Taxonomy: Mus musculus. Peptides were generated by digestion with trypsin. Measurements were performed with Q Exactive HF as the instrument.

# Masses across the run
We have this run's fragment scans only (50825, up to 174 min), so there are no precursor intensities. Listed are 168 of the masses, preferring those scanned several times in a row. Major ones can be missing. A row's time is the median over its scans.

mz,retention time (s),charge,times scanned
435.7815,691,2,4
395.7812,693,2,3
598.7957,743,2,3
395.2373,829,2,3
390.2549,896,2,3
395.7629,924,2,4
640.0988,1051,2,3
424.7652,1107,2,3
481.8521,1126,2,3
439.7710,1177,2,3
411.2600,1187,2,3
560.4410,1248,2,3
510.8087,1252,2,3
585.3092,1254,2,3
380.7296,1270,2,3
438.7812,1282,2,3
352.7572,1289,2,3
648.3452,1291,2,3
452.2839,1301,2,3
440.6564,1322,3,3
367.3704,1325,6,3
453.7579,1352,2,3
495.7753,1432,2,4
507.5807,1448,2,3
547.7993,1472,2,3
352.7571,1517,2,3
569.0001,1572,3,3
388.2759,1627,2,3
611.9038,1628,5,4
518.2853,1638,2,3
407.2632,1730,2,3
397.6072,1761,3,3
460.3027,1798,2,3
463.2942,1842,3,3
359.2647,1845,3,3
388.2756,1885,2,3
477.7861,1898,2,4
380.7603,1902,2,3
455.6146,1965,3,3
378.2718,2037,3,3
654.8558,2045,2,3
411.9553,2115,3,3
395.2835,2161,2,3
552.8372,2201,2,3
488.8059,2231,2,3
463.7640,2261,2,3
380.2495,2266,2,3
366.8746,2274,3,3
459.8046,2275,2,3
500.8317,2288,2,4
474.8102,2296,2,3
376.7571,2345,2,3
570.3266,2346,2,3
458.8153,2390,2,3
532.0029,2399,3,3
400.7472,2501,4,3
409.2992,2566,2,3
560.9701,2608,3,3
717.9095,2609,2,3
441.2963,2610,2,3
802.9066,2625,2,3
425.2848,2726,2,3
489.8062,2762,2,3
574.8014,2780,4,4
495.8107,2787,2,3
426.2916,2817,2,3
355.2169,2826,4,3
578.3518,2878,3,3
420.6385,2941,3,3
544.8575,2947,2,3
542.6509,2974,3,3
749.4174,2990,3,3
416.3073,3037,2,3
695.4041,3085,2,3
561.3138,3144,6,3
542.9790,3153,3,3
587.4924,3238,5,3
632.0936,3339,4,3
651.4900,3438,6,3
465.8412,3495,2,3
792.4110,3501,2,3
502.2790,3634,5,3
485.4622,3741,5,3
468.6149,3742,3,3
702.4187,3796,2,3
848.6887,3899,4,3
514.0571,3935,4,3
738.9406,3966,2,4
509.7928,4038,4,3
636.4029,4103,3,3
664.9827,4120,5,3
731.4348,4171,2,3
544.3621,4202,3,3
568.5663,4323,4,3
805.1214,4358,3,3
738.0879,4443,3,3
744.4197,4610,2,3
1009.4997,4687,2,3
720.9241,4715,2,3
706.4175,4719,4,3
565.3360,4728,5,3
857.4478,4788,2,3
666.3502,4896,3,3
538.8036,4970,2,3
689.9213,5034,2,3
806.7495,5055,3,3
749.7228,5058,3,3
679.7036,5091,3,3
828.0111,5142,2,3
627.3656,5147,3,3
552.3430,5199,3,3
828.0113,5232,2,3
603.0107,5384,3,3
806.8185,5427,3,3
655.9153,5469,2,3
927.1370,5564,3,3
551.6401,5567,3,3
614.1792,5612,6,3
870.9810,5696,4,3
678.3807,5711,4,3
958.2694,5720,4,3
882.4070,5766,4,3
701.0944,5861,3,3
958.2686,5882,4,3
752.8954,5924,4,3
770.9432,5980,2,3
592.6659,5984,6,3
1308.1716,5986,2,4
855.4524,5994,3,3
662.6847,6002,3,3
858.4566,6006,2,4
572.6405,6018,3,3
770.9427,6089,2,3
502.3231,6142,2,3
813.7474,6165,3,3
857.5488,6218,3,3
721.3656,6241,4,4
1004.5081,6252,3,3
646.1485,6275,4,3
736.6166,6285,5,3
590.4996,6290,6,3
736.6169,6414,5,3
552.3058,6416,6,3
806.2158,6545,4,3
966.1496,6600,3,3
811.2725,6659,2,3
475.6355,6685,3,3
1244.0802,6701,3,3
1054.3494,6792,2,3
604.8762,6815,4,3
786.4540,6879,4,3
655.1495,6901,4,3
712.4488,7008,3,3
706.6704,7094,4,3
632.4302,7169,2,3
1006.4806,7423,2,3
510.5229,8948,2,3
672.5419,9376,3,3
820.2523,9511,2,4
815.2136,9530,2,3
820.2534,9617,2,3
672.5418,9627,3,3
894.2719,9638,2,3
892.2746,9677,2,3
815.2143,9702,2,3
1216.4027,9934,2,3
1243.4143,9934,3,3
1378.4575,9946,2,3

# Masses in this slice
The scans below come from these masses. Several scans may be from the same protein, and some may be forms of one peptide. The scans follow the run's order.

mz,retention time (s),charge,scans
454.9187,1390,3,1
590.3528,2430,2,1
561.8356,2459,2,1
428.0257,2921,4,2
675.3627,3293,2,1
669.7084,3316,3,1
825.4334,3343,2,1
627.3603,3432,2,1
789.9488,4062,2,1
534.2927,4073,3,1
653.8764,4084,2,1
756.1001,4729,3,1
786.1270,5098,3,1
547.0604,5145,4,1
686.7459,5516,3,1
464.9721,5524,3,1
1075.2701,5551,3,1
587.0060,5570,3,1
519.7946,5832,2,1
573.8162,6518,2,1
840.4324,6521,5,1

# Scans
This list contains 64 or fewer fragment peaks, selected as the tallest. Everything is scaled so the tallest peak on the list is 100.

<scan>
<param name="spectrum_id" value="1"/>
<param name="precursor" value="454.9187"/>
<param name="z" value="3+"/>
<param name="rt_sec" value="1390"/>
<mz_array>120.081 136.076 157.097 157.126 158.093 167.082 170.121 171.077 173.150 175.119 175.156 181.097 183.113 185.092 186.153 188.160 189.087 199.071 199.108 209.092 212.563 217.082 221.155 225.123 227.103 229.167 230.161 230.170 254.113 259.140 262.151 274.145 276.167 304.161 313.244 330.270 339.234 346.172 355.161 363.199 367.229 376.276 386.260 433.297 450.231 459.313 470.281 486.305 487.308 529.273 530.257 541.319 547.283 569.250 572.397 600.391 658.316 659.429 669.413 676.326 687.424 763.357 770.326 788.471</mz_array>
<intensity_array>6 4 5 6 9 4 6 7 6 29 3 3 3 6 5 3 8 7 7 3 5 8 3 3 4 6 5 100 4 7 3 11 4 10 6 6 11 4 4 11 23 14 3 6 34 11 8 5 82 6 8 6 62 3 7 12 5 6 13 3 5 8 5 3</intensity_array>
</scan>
Interpretation: K(tmt)ELSEPSSTR [probable]; (tmt)-KELSEPSSTR [outside chance]
The peaks do not settle the modification site.
Source protein: Carbamoyl-phosphate synthase [ammonia], mitochondrial (Cps1, Q8C196)
Fragment annotation (first sequence): y1 (175.12) | y2 (276.17) | y3 (363.20) | y4 (450.23) | y5 (547.28) | y5++ (274.15) | y6 (676.33) | y7 (763.36) | b2 (487.31) | b3 (600.39) | b4 (687.42) | y1-NH3 (158.09) | y2-NH3 (259.14) | y3-NH3 (346.17) | y5-H2O (529.27) | y5-NH3 (530.26) | y6-H2O (658.32) | b2-NH3 (470.28) | b4-H2O (669.41) | a1 (330.27) | a2 (459.31) | a3 (572.40) | a4 (659.43) | internal-PS-CO (157.10) | internal-PS-H2O (167.08) | internal-ST-H2O (171.08) | internal-PS (185.09) | internal-ST (189.09) | internal-SE-H2O (199.07) | internal-EP-CO (199.11) | internal-EP-H2O (209.09) | internal-SE (217.08) | internal-EP (227.10) | cleaved tag (230.17)

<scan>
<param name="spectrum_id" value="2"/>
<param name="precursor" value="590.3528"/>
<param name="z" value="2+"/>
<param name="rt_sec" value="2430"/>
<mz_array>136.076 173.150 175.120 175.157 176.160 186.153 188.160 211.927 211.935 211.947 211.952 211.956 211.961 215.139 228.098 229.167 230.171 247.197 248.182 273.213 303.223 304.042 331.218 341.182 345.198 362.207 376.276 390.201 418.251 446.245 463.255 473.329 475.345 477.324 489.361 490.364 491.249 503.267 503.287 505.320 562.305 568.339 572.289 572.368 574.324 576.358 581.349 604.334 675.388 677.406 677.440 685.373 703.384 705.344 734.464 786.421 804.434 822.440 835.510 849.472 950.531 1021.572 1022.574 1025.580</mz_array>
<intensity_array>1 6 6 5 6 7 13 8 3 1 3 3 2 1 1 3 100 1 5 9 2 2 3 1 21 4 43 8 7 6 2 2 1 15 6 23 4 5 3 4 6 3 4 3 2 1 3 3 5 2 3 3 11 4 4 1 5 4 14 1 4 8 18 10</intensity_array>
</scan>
Interpretation: (tmt)-DTGSLTK(tmt) [secure]
Source protein: Methionine-R-sulfoxide reductase B2, mitochondrial (Msrb2, Q78J03)
Fragment annotation: y1 (376.28) | y2 (477.32) | y4 (677.44) | y5 (734.46) | y6 (835.51) | b1 (345.20) | b2 (446.25) | b3 (503.27) | b5 (703.38) | b6 (804.43) | b4-H2O (572.29) | b5-H2O (685.37) | b6-H2O (786.42) | a5 (675.39) | prec-H2O++ (581.35) | cleaved tag (230.17)

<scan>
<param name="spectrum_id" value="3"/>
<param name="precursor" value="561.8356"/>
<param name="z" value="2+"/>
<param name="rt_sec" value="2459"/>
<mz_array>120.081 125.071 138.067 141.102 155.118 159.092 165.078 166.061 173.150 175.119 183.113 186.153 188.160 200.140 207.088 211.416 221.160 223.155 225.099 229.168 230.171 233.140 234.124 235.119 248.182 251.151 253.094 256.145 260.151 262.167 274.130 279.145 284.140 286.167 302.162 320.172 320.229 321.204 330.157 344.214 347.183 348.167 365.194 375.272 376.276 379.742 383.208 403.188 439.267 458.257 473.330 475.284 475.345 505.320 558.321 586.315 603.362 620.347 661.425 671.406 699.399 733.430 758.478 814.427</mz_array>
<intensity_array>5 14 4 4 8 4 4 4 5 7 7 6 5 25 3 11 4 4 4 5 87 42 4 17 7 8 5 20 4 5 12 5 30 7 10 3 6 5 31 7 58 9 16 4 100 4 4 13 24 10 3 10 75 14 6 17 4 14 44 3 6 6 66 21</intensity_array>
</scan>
Interpretation: NIHPWVK(tmt) [probable]
Source protein: Carbamoyl-phosphate synthase [ammonia], mitochondrial (Cps1, Q8C196)
Fragment annotation: y1 (376.28) | y2 (475.35) | y3 (661.43) | y4 (758.48) | y4++ (379.74) | b3 (365.19) | b3-H2O (347.18) | b3-NH3 (348.17) | a2 (200.14) | internal-IH-CO (223.16) | internal-HP (235.12) | internal-IH (251.15) | internal-PW-CO (256.15) | internal-PW (284.14) | internal-PWV (383.21) | imm W (159.09) | cleaved tag (230.17)

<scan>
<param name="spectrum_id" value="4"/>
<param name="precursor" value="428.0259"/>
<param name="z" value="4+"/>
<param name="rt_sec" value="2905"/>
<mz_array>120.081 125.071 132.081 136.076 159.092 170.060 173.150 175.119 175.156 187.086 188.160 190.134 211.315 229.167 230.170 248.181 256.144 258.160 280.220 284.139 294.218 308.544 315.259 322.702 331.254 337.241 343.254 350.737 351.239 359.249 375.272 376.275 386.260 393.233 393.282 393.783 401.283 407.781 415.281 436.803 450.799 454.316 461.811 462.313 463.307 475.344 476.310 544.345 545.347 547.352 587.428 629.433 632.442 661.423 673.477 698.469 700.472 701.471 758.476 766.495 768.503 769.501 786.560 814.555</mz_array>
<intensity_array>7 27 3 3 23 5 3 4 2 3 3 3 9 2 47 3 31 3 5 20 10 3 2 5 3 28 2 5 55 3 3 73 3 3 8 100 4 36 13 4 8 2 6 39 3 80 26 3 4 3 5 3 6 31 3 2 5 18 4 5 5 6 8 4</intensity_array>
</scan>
Against scan 3, the neutral mass is about 586.42 Da heavier. The peaks in common include scan 3's y1, y2, y3 and y4.
Interpretation: (tmt)-K(tmt)NIHPWVK(tmt) [secure]
Source protein: Carbamoyl-phosphate synthase [ammonia], mitochondrial (Cps1, Q8C196)
Fragment annotation: y1 (376.28) | y2 (475.34) | y3 (661.42) | y4 (758.48) | b1 (587.43) | b1++ (294.22) | b2 (701.47) | b2++ (351.24) | b3 (814.56) | b3++ (407.78) | b4++ (476.31) | y1-NH3 (359.25) | y3-NH3++ (322.70) | a2 (673.48) | a3 (786.56) | internal-PW-CO (256.14) | internal-PW (284.14) | imm W (159.09) | cleaved tag (230.17)

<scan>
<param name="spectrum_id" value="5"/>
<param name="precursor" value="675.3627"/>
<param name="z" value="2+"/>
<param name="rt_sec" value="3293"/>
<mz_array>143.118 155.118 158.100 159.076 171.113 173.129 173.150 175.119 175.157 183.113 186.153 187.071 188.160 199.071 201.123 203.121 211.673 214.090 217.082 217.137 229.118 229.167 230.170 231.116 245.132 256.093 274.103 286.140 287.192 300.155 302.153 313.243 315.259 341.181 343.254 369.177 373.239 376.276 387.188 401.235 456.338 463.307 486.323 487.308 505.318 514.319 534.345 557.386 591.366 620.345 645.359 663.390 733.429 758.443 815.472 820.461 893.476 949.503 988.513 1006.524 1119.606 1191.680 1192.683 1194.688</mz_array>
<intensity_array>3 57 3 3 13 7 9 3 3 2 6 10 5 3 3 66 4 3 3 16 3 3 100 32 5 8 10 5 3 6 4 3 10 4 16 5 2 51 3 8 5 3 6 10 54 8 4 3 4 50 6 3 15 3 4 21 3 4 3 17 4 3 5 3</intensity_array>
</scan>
Interpretation: VMIGESIDEK(tmt) [secure]
Source protein: Carbamoyl-phosphate synthase [ammonia], mitochondrial (Cps1, Q8C196)
Fragment annotation: y1 (376.28) | y2 (505.32) | y3 (620.35) | y4 (733.43) | y5 (820.46) | y6 (949.50) | y7 (1006.52) | y8 (1119.61) | b2 (231.12) | y2-H2O (487.31) | y7-H2O (988.51) | a2 (203.12) | internal-IG-CO (143.12) | internal-GE-CO (159.08) | internal-IG (171.11) | internal-SI-CO (173.13) | internal-SI-H2O (183.11) | internal-GE (187.07) | internal-ES-H2O (199.07) | internal-SI (201.12) | internal-ES (217.08) | internal-MI-CO (217.14) | internal-ID (229.12) | internal-MI (245.13) | internal-GES-H2O (256.09) | internal-GES (274.10) | internal-IGE (300.16) | internal-MIG (302.15) | internal-IGES (387.19) | cleaved tag (230.17)

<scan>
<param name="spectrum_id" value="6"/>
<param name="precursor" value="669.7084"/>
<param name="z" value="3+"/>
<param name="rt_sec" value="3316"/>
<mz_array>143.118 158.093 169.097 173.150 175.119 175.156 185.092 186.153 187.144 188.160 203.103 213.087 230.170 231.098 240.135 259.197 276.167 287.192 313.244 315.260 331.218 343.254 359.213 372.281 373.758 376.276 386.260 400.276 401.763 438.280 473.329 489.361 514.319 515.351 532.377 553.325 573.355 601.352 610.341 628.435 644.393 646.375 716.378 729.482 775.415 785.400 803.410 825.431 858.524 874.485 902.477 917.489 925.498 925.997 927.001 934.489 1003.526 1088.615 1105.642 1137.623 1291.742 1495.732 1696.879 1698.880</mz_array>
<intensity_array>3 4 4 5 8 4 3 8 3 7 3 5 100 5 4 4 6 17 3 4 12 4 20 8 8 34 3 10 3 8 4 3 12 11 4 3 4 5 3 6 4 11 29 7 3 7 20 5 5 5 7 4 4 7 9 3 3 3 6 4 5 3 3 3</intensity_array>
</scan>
Interpretation: (tmt)-GLNSDSVTEETLRK(tmt) [secure]
Source protein: Carbamoyl-phosphate synthase [ammonia], mitochondrial (Cps1, Q8C196)
Fragment annotation: y1 (376.28) | y2 (532.38) | y4++ (373.76) | y5++ (438.28) | y7 (1105.64) | y7++ (553.33) | y9 (1291.74) | y9++ (646.38) | b1 (287.19) | b2 (400.28) | b3 (514.32) | b4 (601.35) | b5 (716.38) | b6 (803.41) | b7 (902.48) | b8 (1003.53) | y2-NH3 (515.35) | y3-NH3 (628.44) | y4-NH3 (729.48) | y5-NH3 (858.52) | y7-NH3 (1088.62) | b6-H2O (785.40) | a1 (259.20) | a2 (372.28) | a4 (573.36) | a6 (775.42) | a7 (874.49) | internal-TE-CO (203.10) | internal-TE-H2O (213.09) | internal-TE (231.10) | cleaved tag (230.17)

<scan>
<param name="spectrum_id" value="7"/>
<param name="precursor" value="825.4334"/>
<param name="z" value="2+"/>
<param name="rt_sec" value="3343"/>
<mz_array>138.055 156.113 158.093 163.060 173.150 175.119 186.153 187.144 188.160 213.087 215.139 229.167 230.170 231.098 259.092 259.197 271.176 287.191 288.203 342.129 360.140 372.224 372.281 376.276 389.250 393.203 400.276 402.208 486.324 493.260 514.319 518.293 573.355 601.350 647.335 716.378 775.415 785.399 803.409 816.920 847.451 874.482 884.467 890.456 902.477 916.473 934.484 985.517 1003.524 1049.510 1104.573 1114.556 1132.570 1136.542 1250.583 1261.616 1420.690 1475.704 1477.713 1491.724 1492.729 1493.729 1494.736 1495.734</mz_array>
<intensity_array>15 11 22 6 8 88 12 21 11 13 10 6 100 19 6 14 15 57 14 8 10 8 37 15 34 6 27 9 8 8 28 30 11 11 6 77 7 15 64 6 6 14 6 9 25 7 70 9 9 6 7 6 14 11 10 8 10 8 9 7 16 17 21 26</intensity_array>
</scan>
Relative to scan 6, the neutral mass is about 357.25 Da lighter. The peaks in common include scan 6's b1, b2, b3, b4, b5, b6, b7 and b8. Shifted by that mass: scan 6's y9 to 934.48 (y8 here).
Interpretation: (tmt)-GLNSDSVTEETLR [secure]
Source protein: Carbamoyl-phosphate synthase [ammonia], mitochondrial (Cps1, Q8C196)
Fragment annotation: y1 (175.12) | y2 (288.20) | y3 (389.25) | y4 (518.29) | y5 (647.34) | y7 (847.45) | y8 (934.48) | y9 (1049.51) | y10 (1136.54) | y11 (1250.58) | b1 (287.19) | b2 (400.28) | b3 (514.32) | b4 (601.35) | b5 (716.38) | b6 (803.41) | b7 (902.48) | b8 (1003.52) | b9 (1132.57) | b10 (1261.62) | y1-NH3 (158.09) | y2-NH3 (271.18) | y3-NH3 (372.22) | y8-H2O (916.47) | b6-H2O (785.40) | b7-H2O (884.47) | b8-H2O (985.52) | b9-H2O (1114.56) | a1 (259.20) | a2 (372.28) | a3 (486.32) | a4 (573.36) | a6 (775.42) | a7 (874.48) | a9 (1104.57) | prec-NH3++ (816.92) | internal-TL-CO (187.14) | internal-TE-H2O (213.09) | internal-TL (215.14) | internal-TE (231.10) | internal-EE (259.09) | internal-TEE-H2O (342.13) | internal-TEE (360.14) | cleaved tag (230.17)

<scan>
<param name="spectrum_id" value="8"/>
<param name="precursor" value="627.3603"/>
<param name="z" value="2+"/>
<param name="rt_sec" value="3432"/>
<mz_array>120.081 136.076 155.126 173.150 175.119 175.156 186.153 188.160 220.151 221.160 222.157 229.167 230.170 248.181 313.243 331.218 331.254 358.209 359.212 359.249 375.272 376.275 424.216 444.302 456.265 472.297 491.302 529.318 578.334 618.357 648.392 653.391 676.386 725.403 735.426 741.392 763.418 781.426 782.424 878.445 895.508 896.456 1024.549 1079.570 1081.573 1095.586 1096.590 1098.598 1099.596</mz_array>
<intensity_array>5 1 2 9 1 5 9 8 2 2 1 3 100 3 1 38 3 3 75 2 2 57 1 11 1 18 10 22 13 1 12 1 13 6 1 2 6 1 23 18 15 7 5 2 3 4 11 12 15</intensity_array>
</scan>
Interpretation: (tmt)-EIGFSDK(tmt) [secure]
Source protein: Carbamoyl-phosphate synthase [ammonia], mitochondrial (Cps1, Q8C196)
Fragment annotation: y1 (376.28) | y2 (491.30) | y3 (578.33) | y4 (725.40) | y5 (782.42) | y6 (895.51) | b1 (359.21) | b2 (472.30) | b3 (529.32) | b4 (676.39) | b5 (763.42) | b6 (878.45) | y1-NH3 (359.25) | a1 (331.22) | a2 (444.30) | a4 (648.39) | a5 (735.43) | prec-H2O++ (618.36) | imm F (120.08) | cleaved tag (230.17)

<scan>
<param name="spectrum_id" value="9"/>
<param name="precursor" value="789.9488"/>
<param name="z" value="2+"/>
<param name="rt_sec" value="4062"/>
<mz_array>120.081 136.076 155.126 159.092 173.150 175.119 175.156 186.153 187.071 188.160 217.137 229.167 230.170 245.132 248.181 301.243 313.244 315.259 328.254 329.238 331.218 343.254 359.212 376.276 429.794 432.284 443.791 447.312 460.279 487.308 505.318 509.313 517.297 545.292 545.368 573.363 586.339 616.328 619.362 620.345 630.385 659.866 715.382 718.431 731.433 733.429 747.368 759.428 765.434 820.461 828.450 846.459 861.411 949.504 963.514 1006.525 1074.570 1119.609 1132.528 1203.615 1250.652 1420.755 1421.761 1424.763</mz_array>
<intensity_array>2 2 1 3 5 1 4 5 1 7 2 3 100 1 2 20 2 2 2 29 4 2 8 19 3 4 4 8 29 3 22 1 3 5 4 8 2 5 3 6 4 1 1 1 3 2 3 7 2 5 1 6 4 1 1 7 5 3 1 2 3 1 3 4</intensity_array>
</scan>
Against scan 5, the neutral mass is about 229.17 Da heavier. The peaks in common include scan 5's y1, y2, y3, y4, y5, y6, y7 and y8. Shifted by that mass: that scan's b2 to 460.28.
Interpretation: (tmt)-VMIGESIDEK(tmt) [probable]
Source protein: Carbamoyl-phosphate synthase [ammonia], mitochondrial (Cps1, Q8C196)
Fragment annotation: y1 (376.28) | y2 (505.32) | y3 (620.35) | y4 (733.43) | y5 (820.46) | y6 (949.50) | y7 (1006.53) | y8 (1119.61) | y9 (1250.65) | b1 (329.24) | b2 (460.28) | b3 (573.36) | b4 (630.39) | b5 (759.43) | b6 (846.46) | b8 (1074.57) | b9 (1203.62) | y2-H2O (487.31) | b6-H2O (828.45) | a1 (301.24) | a2 (432.28) | a3 (545.37) | a5 (731.43) | internal-GE (187.07) | internal-MI-CO (217.14) | internal-MI (245.13) | cleaved tag (230.17)

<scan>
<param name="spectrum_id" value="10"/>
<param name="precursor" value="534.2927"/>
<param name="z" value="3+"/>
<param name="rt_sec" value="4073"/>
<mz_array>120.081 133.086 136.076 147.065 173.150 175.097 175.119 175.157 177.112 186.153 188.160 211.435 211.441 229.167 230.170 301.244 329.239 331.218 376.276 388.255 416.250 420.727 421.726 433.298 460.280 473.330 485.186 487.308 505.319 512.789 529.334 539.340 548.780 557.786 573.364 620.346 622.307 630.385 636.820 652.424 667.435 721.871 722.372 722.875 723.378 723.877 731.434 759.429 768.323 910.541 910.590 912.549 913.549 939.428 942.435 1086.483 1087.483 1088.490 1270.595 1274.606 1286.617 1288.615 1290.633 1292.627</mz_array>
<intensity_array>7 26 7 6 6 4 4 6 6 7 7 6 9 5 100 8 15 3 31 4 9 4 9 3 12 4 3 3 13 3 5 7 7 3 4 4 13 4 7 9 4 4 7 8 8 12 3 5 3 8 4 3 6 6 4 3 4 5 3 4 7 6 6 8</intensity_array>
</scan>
Interpretation: unassigned

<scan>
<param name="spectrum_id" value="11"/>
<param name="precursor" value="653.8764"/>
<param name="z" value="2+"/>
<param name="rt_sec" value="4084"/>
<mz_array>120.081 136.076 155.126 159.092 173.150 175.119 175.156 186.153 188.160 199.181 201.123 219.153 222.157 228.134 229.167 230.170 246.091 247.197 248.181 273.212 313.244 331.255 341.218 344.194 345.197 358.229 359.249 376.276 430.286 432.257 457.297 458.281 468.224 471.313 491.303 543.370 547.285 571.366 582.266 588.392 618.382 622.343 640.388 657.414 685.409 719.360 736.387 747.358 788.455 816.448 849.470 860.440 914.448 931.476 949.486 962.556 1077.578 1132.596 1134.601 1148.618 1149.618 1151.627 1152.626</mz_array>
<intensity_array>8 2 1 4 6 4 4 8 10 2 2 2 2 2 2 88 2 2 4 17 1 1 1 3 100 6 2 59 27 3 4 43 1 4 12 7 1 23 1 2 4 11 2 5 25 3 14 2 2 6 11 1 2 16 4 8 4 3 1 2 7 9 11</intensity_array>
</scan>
Interpretation: (tmt)-DILNMDK(tmt) [secure]
Source protein: Carbamoyl-phosphate synthase [ammonia], mitochondrial (Cps1, Q8C196)
Fragment annotation: y1 (376.28) | y2 (491.30) | y3 (622.34) | y4 (736.39) | y5 (849.47) | y6 (962.56) | b1 (345.20) | b2 (458.28) | b3 (571.37) | b4 (685.41) | b5 (816.45) | b6 (931.48) | y1-NH3 (359.25) | y4-NH3 (719.36) | b6-NH3 (914.45) | a2 (430.29) | a3 (543.37) | a4 (657.41) | a5 (788.46) | internal-LN (228.13) | internal-NM (246.09) | internal-ILN (341.22) | cleaved tag (230.17)

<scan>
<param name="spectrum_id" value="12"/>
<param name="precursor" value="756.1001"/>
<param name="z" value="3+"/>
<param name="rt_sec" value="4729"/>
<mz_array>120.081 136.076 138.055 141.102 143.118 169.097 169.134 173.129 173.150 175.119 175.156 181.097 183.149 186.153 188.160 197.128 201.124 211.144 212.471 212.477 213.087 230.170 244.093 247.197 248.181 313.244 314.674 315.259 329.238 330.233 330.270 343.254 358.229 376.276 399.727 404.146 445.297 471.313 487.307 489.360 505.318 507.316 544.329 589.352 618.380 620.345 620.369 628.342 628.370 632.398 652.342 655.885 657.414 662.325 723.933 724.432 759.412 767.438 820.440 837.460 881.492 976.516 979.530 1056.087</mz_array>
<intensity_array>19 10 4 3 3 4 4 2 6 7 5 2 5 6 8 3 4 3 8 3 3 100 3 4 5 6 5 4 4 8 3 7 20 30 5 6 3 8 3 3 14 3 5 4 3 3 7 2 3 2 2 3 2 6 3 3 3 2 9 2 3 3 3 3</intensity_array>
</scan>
Interpretation: (tmt)-QLFSDK(tmt)LNEIN(deam)EK(tmt) [secure]
Source protein: Carbamoyl-phosphate synthase [ammonia], mitochondrial (Cps1, Q8C196)
Fragment annotation: y1 (376.28) | y2 (505.32) | y3 (620.35) | y6 (976.52) | y8++ (723.93) | b1 (358.23) | b2 (471.31) | b3 (618.38) | b5 (820.44) | b6++ (589.35) | b9++ (767.44) | b11++ (881.49) | y2-H2O (487.31) | a1 (330.23) | imm F (120.08) | cleaved tag (230.17) | y8++ isotope (724.43)

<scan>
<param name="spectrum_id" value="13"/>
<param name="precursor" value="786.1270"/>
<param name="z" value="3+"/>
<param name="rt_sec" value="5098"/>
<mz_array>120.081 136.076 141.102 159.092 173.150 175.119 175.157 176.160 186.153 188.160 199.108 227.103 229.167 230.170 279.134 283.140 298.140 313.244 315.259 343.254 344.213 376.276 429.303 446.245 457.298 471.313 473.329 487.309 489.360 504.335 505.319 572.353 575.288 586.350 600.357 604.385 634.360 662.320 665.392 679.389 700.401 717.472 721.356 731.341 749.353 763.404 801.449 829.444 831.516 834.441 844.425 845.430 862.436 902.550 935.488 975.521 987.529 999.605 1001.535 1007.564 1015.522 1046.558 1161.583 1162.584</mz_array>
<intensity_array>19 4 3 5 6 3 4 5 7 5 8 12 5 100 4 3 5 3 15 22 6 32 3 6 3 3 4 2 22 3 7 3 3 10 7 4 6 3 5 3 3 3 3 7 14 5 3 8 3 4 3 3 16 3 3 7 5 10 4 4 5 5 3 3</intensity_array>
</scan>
Interpretation: (tmt)-LPMNK(tmt)EWPANLDLK(tmt) [secure]
Source protein: Carbamoyl-phosphate synthase [ammonia], mitochondrial (Cps1, Q8C196)
Fragment annotation: y1 (376.28) | y2 (489.36) | y3 (604.39) | y4 (717.47) | y5 (831.52) | y6 (902.55) | y7 (999.61) | y13++ (1007.56) | b1 (343.25) | b6++ (586.35) | b7++ (679.39) | a1 (315.26) | internal-PAN (283.14) | internal-PMNK(tmt) (700.40) | internal-PMNK(tmt)E (829.44) | internal-PMNK(tmt)EW (1015.52) | imm W (159.09) | cleaved tag (230.17)

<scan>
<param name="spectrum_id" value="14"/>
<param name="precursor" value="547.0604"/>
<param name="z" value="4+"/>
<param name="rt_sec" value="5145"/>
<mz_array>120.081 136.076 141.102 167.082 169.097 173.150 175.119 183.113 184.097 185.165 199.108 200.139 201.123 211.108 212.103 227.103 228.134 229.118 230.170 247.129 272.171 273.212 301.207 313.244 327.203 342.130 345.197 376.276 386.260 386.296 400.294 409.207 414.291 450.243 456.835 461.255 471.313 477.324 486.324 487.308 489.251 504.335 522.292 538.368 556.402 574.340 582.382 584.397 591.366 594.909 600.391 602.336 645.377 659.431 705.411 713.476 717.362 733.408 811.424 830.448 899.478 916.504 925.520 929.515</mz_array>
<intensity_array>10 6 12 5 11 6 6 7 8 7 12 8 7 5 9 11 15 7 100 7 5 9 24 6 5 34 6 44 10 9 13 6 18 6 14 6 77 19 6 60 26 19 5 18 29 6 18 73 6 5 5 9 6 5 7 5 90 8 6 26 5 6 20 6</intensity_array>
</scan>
Interpretation: (tmt)-DGSIDLVINLPNNNTK(tmt) [secure]
Source protein: Carbamoyl-phosphate synthase [ammonia], mitochondrial (Cps1, Q8C196)
Fragment annotation: y1 (376.28) | y2 (477.32) | y3 (591.37) | y4 (705.41) | y6 (916.50) | b1 (345.20) | b3 (489.25) | b4 (602.34) | b5 (717.36) | b6 (830.45) | b7 (929.52) | y3-NH3 (574.34) | y6-NH3 (899.48) | y6-NH3++ (450.24) | a3 (461.26) | internal-VIN (327.20) | cleaved tag (230.17)

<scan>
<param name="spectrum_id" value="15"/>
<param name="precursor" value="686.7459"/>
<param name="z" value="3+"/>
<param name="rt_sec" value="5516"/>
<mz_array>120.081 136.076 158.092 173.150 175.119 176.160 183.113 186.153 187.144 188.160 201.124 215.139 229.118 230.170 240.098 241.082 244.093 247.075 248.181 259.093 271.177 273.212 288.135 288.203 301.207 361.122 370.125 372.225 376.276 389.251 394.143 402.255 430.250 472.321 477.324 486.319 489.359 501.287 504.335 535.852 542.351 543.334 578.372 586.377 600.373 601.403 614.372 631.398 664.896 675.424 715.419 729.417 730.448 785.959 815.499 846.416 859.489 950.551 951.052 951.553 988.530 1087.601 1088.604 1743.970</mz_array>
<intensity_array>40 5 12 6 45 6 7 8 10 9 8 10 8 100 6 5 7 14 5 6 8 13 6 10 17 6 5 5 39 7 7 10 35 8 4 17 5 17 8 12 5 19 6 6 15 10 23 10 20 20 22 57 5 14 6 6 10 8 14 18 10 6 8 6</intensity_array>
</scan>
Interpretation: (tmt)-AELAK(tmt)VEEEIVTLR [secure]
Source protein: Tumor protein D54 (Tpd52l2, Q9CYZ2)
Fragment annotation: y1 (175.12) | y2 (288.20) | y3 (389.25) | y5 (601.40) | y6 (730.45) | y7 (859.49) | y8 (988.53) | y9 (1087.60) | b1 (301.21) | b2 (430.25) | b3 (543.33) | b4 (614.37) | b5++ (486.32) | b6++ (535.85) | b7++ (600.37) | b8++ (664.90) | b9++ (729.42) | b10++ (785.96) | y1-NH3 (158.09) | y2-NH3 (271.18) | y3-NH3 (372.23) | a1 (273.21) | a2 (402.26) | a4 (586.38) | internal-VT-H2O (183.11) | internal-TL-CO (187.14) | internal-VT (201.12) | internal-TL (215.14) | internal-VE (229.12) | internal-EE-H2O (241.08) | internal-EE (259.09) | internal-K(tmt)VEE (715.42) | cleaved tag (230.17) | y9 isotope (1088.60)

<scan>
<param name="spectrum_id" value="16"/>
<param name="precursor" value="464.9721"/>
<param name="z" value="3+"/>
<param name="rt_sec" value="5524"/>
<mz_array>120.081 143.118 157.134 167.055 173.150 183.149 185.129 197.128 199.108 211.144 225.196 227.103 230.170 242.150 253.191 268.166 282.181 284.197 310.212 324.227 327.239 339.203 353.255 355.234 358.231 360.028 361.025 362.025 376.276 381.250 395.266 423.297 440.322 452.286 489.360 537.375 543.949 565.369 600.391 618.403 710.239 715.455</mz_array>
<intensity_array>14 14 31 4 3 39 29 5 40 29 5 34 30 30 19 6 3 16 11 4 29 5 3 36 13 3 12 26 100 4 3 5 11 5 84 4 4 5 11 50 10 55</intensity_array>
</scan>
Interpretation: IALGIPLPEIK(tmt) [secure]
Source protein: Carbamoyl-phosphate synthase [ammonia], mitochondrial (Cps1, Q8C196)
Fragment annotation: y1 (376.28) | y2 (489.36) | y3 (618.40) | y4 (715.46) | y4++ (358.23) | b2 (185.13) | b4 (355.23) | b6 (565.37) | y3-H2O (600.39) | a2 (157.13) | a4 (327.24) | a6 (537.38) | internal-IP-CO (183.15) | internal-PE-CO (199.11) | internal-IP (211.14) | internal-PE (227.10) | internal-ALG (242.15) | internal-GIP (268.17) | internal-LGI (284.20) | internal-IPL (324.23) | internal-LGIP (381.25) | cleaved tag (230.17)

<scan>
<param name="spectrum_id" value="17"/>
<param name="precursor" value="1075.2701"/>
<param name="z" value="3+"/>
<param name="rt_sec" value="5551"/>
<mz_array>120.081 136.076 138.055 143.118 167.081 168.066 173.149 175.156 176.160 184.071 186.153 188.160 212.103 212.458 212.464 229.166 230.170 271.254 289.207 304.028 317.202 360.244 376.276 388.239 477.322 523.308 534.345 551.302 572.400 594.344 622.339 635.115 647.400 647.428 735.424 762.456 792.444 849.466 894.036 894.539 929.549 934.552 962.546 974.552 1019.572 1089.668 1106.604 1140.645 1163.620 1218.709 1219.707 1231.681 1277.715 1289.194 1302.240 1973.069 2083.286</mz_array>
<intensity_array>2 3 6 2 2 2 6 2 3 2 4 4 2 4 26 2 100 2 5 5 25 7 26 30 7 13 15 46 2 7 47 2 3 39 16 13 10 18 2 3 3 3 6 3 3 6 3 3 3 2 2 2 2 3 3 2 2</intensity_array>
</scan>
Interpretation: (tmt)-SAYALGGLGSGIC(cam)PN(deam)K(tmt)ETLIDLGTK(tmt) [favoured]; (tmt)-SAYALGGLGSGIC(cam)PNK(tmt)ETLIDLGTK(tmt) picked at isotope +1 [outside chance]
The 1 Da shift has two readings: isotope or deamidation.
Source protein: Carbamoyl-phosphate synthase [ammonia], mitochondrial (Cps1, Q8C196)
Fragment annotation (first sequence): y1 (376.28) | y2 (477.32) | y3 (534.35) | y4 (647.43) | y5 (762.46) | y8 (1089.67) | y9 (1218.71) | y13++ (974.55) | b1 (317.20) | b2 (388.24) | b3 (551.30) | b4 (622.34) | b5 (735.42) | b6 (792.44) | b7 (849.47) | b8 (962.55) | b9 (1019.57) | b10 (1106.60) | b11 (1163.62) | b20++ (1231.68) | b21++ (1289.19) | a1 (289.21) | a2 (360.24) | a3 (523.31) | a4 (594.34) | a8 (934.55) | imm Y (136.08) | cleaved tag (230.17) | y9 isotope (1219.71)

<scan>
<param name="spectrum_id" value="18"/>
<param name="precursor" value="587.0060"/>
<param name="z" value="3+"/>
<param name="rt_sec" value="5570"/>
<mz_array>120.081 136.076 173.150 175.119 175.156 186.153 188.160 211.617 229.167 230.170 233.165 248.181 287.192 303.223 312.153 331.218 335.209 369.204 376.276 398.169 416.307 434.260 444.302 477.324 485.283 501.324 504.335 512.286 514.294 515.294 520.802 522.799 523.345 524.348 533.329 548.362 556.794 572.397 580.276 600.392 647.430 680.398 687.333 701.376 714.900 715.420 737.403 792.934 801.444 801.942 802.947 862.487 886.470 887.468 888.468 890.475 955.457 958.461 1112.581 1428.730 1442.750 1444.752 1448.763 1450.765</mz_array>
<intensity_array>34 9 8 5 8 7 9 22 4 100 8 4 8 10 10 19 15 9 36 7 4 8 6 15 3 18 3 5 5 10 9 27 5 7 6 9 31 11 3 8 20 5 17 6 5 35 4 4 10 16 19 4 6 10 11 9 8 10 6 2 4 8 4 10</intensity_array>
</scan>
Interpretation: no peptide assigned

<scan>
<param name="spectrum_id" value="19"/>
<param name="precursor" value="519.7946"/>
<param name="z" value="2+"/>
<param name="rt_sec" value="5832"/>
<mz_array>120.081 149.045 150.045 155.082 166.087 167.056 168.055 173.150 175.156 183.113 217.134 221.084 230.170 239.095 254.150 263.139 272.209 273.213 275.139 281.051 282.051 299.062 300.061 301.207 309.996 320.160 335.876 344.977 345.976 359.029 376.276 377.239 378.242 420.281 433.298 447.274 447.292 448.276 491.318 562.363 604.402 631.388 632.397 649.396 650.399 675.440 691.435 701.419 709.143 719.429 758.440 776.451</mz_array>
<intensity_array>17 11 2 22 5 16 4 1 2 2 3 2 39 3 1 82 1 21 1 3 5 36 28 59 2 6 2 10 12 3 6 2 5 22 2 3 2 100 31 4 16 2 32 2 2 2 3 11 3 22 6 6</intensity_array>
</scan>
Interpretation: (tmt)-AFAISGPF [secure]
Source protein: Carbamoyl-phosphate synthase [ammonia], mitochondrial (Cps1, Q8C196)
Fragment annotation: y1 (166.09) | y2 (263.14) | y3 (320.16) | b1 (301.21) | b2 (448.28) | b4 (632.40) | b5 (719.43) | b6 (776.45) | b5-H2O (701.42) | b6-H2O (758.44) | a1 (273.21) | a2 (420.28) | a3 (491.32) | a4 (604.40) | a5 (691.44) | internal-GP (155.08) | imm F (120.08) | cleaved tag (230.17)

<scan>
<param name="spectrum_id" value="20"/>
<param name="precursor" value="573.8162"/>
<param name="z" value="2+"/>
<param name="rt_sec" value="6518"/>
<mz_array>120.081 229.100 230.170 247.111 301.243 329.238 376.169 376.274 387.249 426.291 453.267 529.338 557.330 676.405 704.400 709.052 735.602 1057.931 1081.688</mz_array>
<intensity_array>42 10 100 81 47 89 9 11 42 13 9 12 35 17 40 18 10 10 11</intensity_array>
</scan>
Interpretation: (tmt)-VPMFPVPM [secure]
Source protein: Protein transport protein Sec16A (Sec16a, E9QAT4)
Fragment annotation: y2 (247.11) | b1 (329.24) | b2 (426.29) | b3 (557.33) | b4 (704.40) | y2-H2O (229.10) | a1 (301.24) | a3 (529.34) | a4 (676.41) | internal-PMF (376.17) | imm F (120.08) | cleaved tag (230.17)

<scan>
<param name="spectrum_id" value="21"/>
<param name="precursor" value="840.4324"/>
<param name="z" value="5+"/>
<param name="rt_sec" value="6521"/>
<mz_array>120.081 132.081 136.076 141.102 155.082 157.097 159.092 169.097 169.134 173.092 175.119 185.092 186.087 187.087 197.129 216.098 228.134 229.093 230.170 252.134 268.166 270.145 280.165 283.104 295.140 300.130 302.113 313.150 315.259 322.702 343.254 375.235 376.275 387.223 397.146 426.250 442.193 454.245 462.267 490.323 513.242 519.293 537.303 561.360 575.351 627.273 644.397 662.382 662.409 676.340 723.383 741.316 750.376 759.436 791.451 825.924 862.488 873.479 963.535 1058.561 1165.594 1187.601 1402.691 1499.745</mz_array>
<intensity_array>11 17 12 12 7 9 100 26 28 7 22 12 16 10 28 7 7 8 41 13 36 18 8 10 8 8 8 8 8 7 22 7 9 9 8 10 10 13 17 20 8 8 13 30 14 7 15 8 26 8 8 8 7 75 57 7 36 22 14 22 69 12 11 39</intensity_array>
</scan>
Interpretation: (tmt)-LFATEATSDWLNANNVPATPVAWPSQEGQNPSLSSIR [probable]
Source protein: Carbamoyl-phosphate synthase [ammonia], mitochondrial (Cps1, Q8C196)
Fragment annotation: y1 (175.12) | y3 (375.24) | y4 (462.27) | y5 (575.35) | y6 (662.38) | y7 (759.44) | y8 (873.48) | y10 (1058.56) | y11 (1187.60) | y13 (1402.69) | y14 (1499.75) | y14++ (750.38) | b1 (343.25) | b2 (490.32) | b3 (561.36) | b4 (662.41) | b5 (791.45) | b6 (862.49) | b7 (963.54) | b9 (1165.59) | b4-H2O (644.40) | a1 (315.26) | internal-PA-CO (141.10) | internal-AT-H2O (155.08) | internal-PS-CO (157.10) | internal-PA (169.10) | internal-VP-CO (169.13) | internal-AT (173.09) | internal-PS (185.09) | internal-NA (186.09) | internal-VP (197.13) | internal-SQ (216.10) | internal-LN (228.13) | internal-NN (229.09) | internal-PAT-H2O (252.13) | internal-VPA (268.17) | internal-PAT (270.15) | internal-PSQ-H2O (295.14) | internal-NAN (300.13) | internal-DW (302.11) | internal-PSQ (313.15) | internal-PSQE (442.19) | internal-PVAW (454.25) | internal-PATPVA (537.30) | internal-PSQEGQ (627.27) | imm F (120.08) | imm W (159.09) | cleaved tag (230.17)

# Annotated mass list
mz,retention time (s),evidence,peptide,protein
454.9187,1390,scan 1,K(tmt)ELSEPSSTR (site uncertain),Cps1
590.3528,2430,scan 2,(tmt)-DTGSLTK(tmt),Msrb2
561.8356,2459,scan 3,NIHPWVK(tmt),Cps1
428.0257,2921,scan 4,(tmt)-K(tmt)NIHPWVK(tmt),Cps1
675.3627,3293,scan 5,VMIGESIDEK(tmt),Cps1
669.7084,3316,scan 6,(tmt)-GLNSDSVTEETLRK(tmt),Cps1
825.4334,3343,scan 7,(tmt)-GLNSDSVTEETLR,Cps1
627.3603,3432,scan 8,(tmt)-EIGFSDK(tmt),Cps1
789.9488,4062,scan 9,(tmt)-VMIGESIDEK(tmt),Cps1
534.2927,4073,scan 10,unknown,-
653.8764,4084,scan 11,(tmt)-DILNMDK(tmt),Cps1
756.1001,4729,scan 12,(tmt)-QLFSDK(tmt)LNEIN(deam)EK(tmt),Cps1
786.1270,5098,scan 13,(tmt)-LPMNK(tmt)EWPANLDLK(tmt),Cps1
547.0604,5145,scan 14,(tmt)-DGSIDLVINLPNNNTK(tmt),Cps1
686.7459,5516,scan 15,(tmt)-AELAK(tmt)VEEEIVTLR,Tpd52l2
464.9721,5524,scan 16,IALGIPLPEIK(tmt),Cps1
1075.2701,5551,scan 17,(tmt)-SAYALGGLGSGIC(cam)PN(deam)K(tmt)ETLIDLGTK(tmt) (uncertain),Cps1
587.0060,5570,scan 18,unknown,-
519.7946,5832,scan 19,(tmt)-AFAISGPF,Cps1
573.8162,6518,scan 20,(tmt)-VPMFPVPM,Sec16a
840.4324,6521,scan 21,(tmt)-LFATEATSDWLNANNVPATPVAWPSQEGQNPSLSSIR,Cps1

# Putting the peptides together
- Scans 1, 3, 4, 5, 6, 7, 8, 9, 11, 12, 13, 14, 16, 17, 19 and 21: 15 peptides of Carbamoyl-phosphate synthase [ammonia], mitochondrial (Cps1, Q8C196). These scans cover residues 548-560, 588-612, 741-751, 827-850, 883-889, 893-906, 909-915, 935-942, 1233-1240, 1282-1291, 1388-1424 and 1429-1444 of its 1500 residues.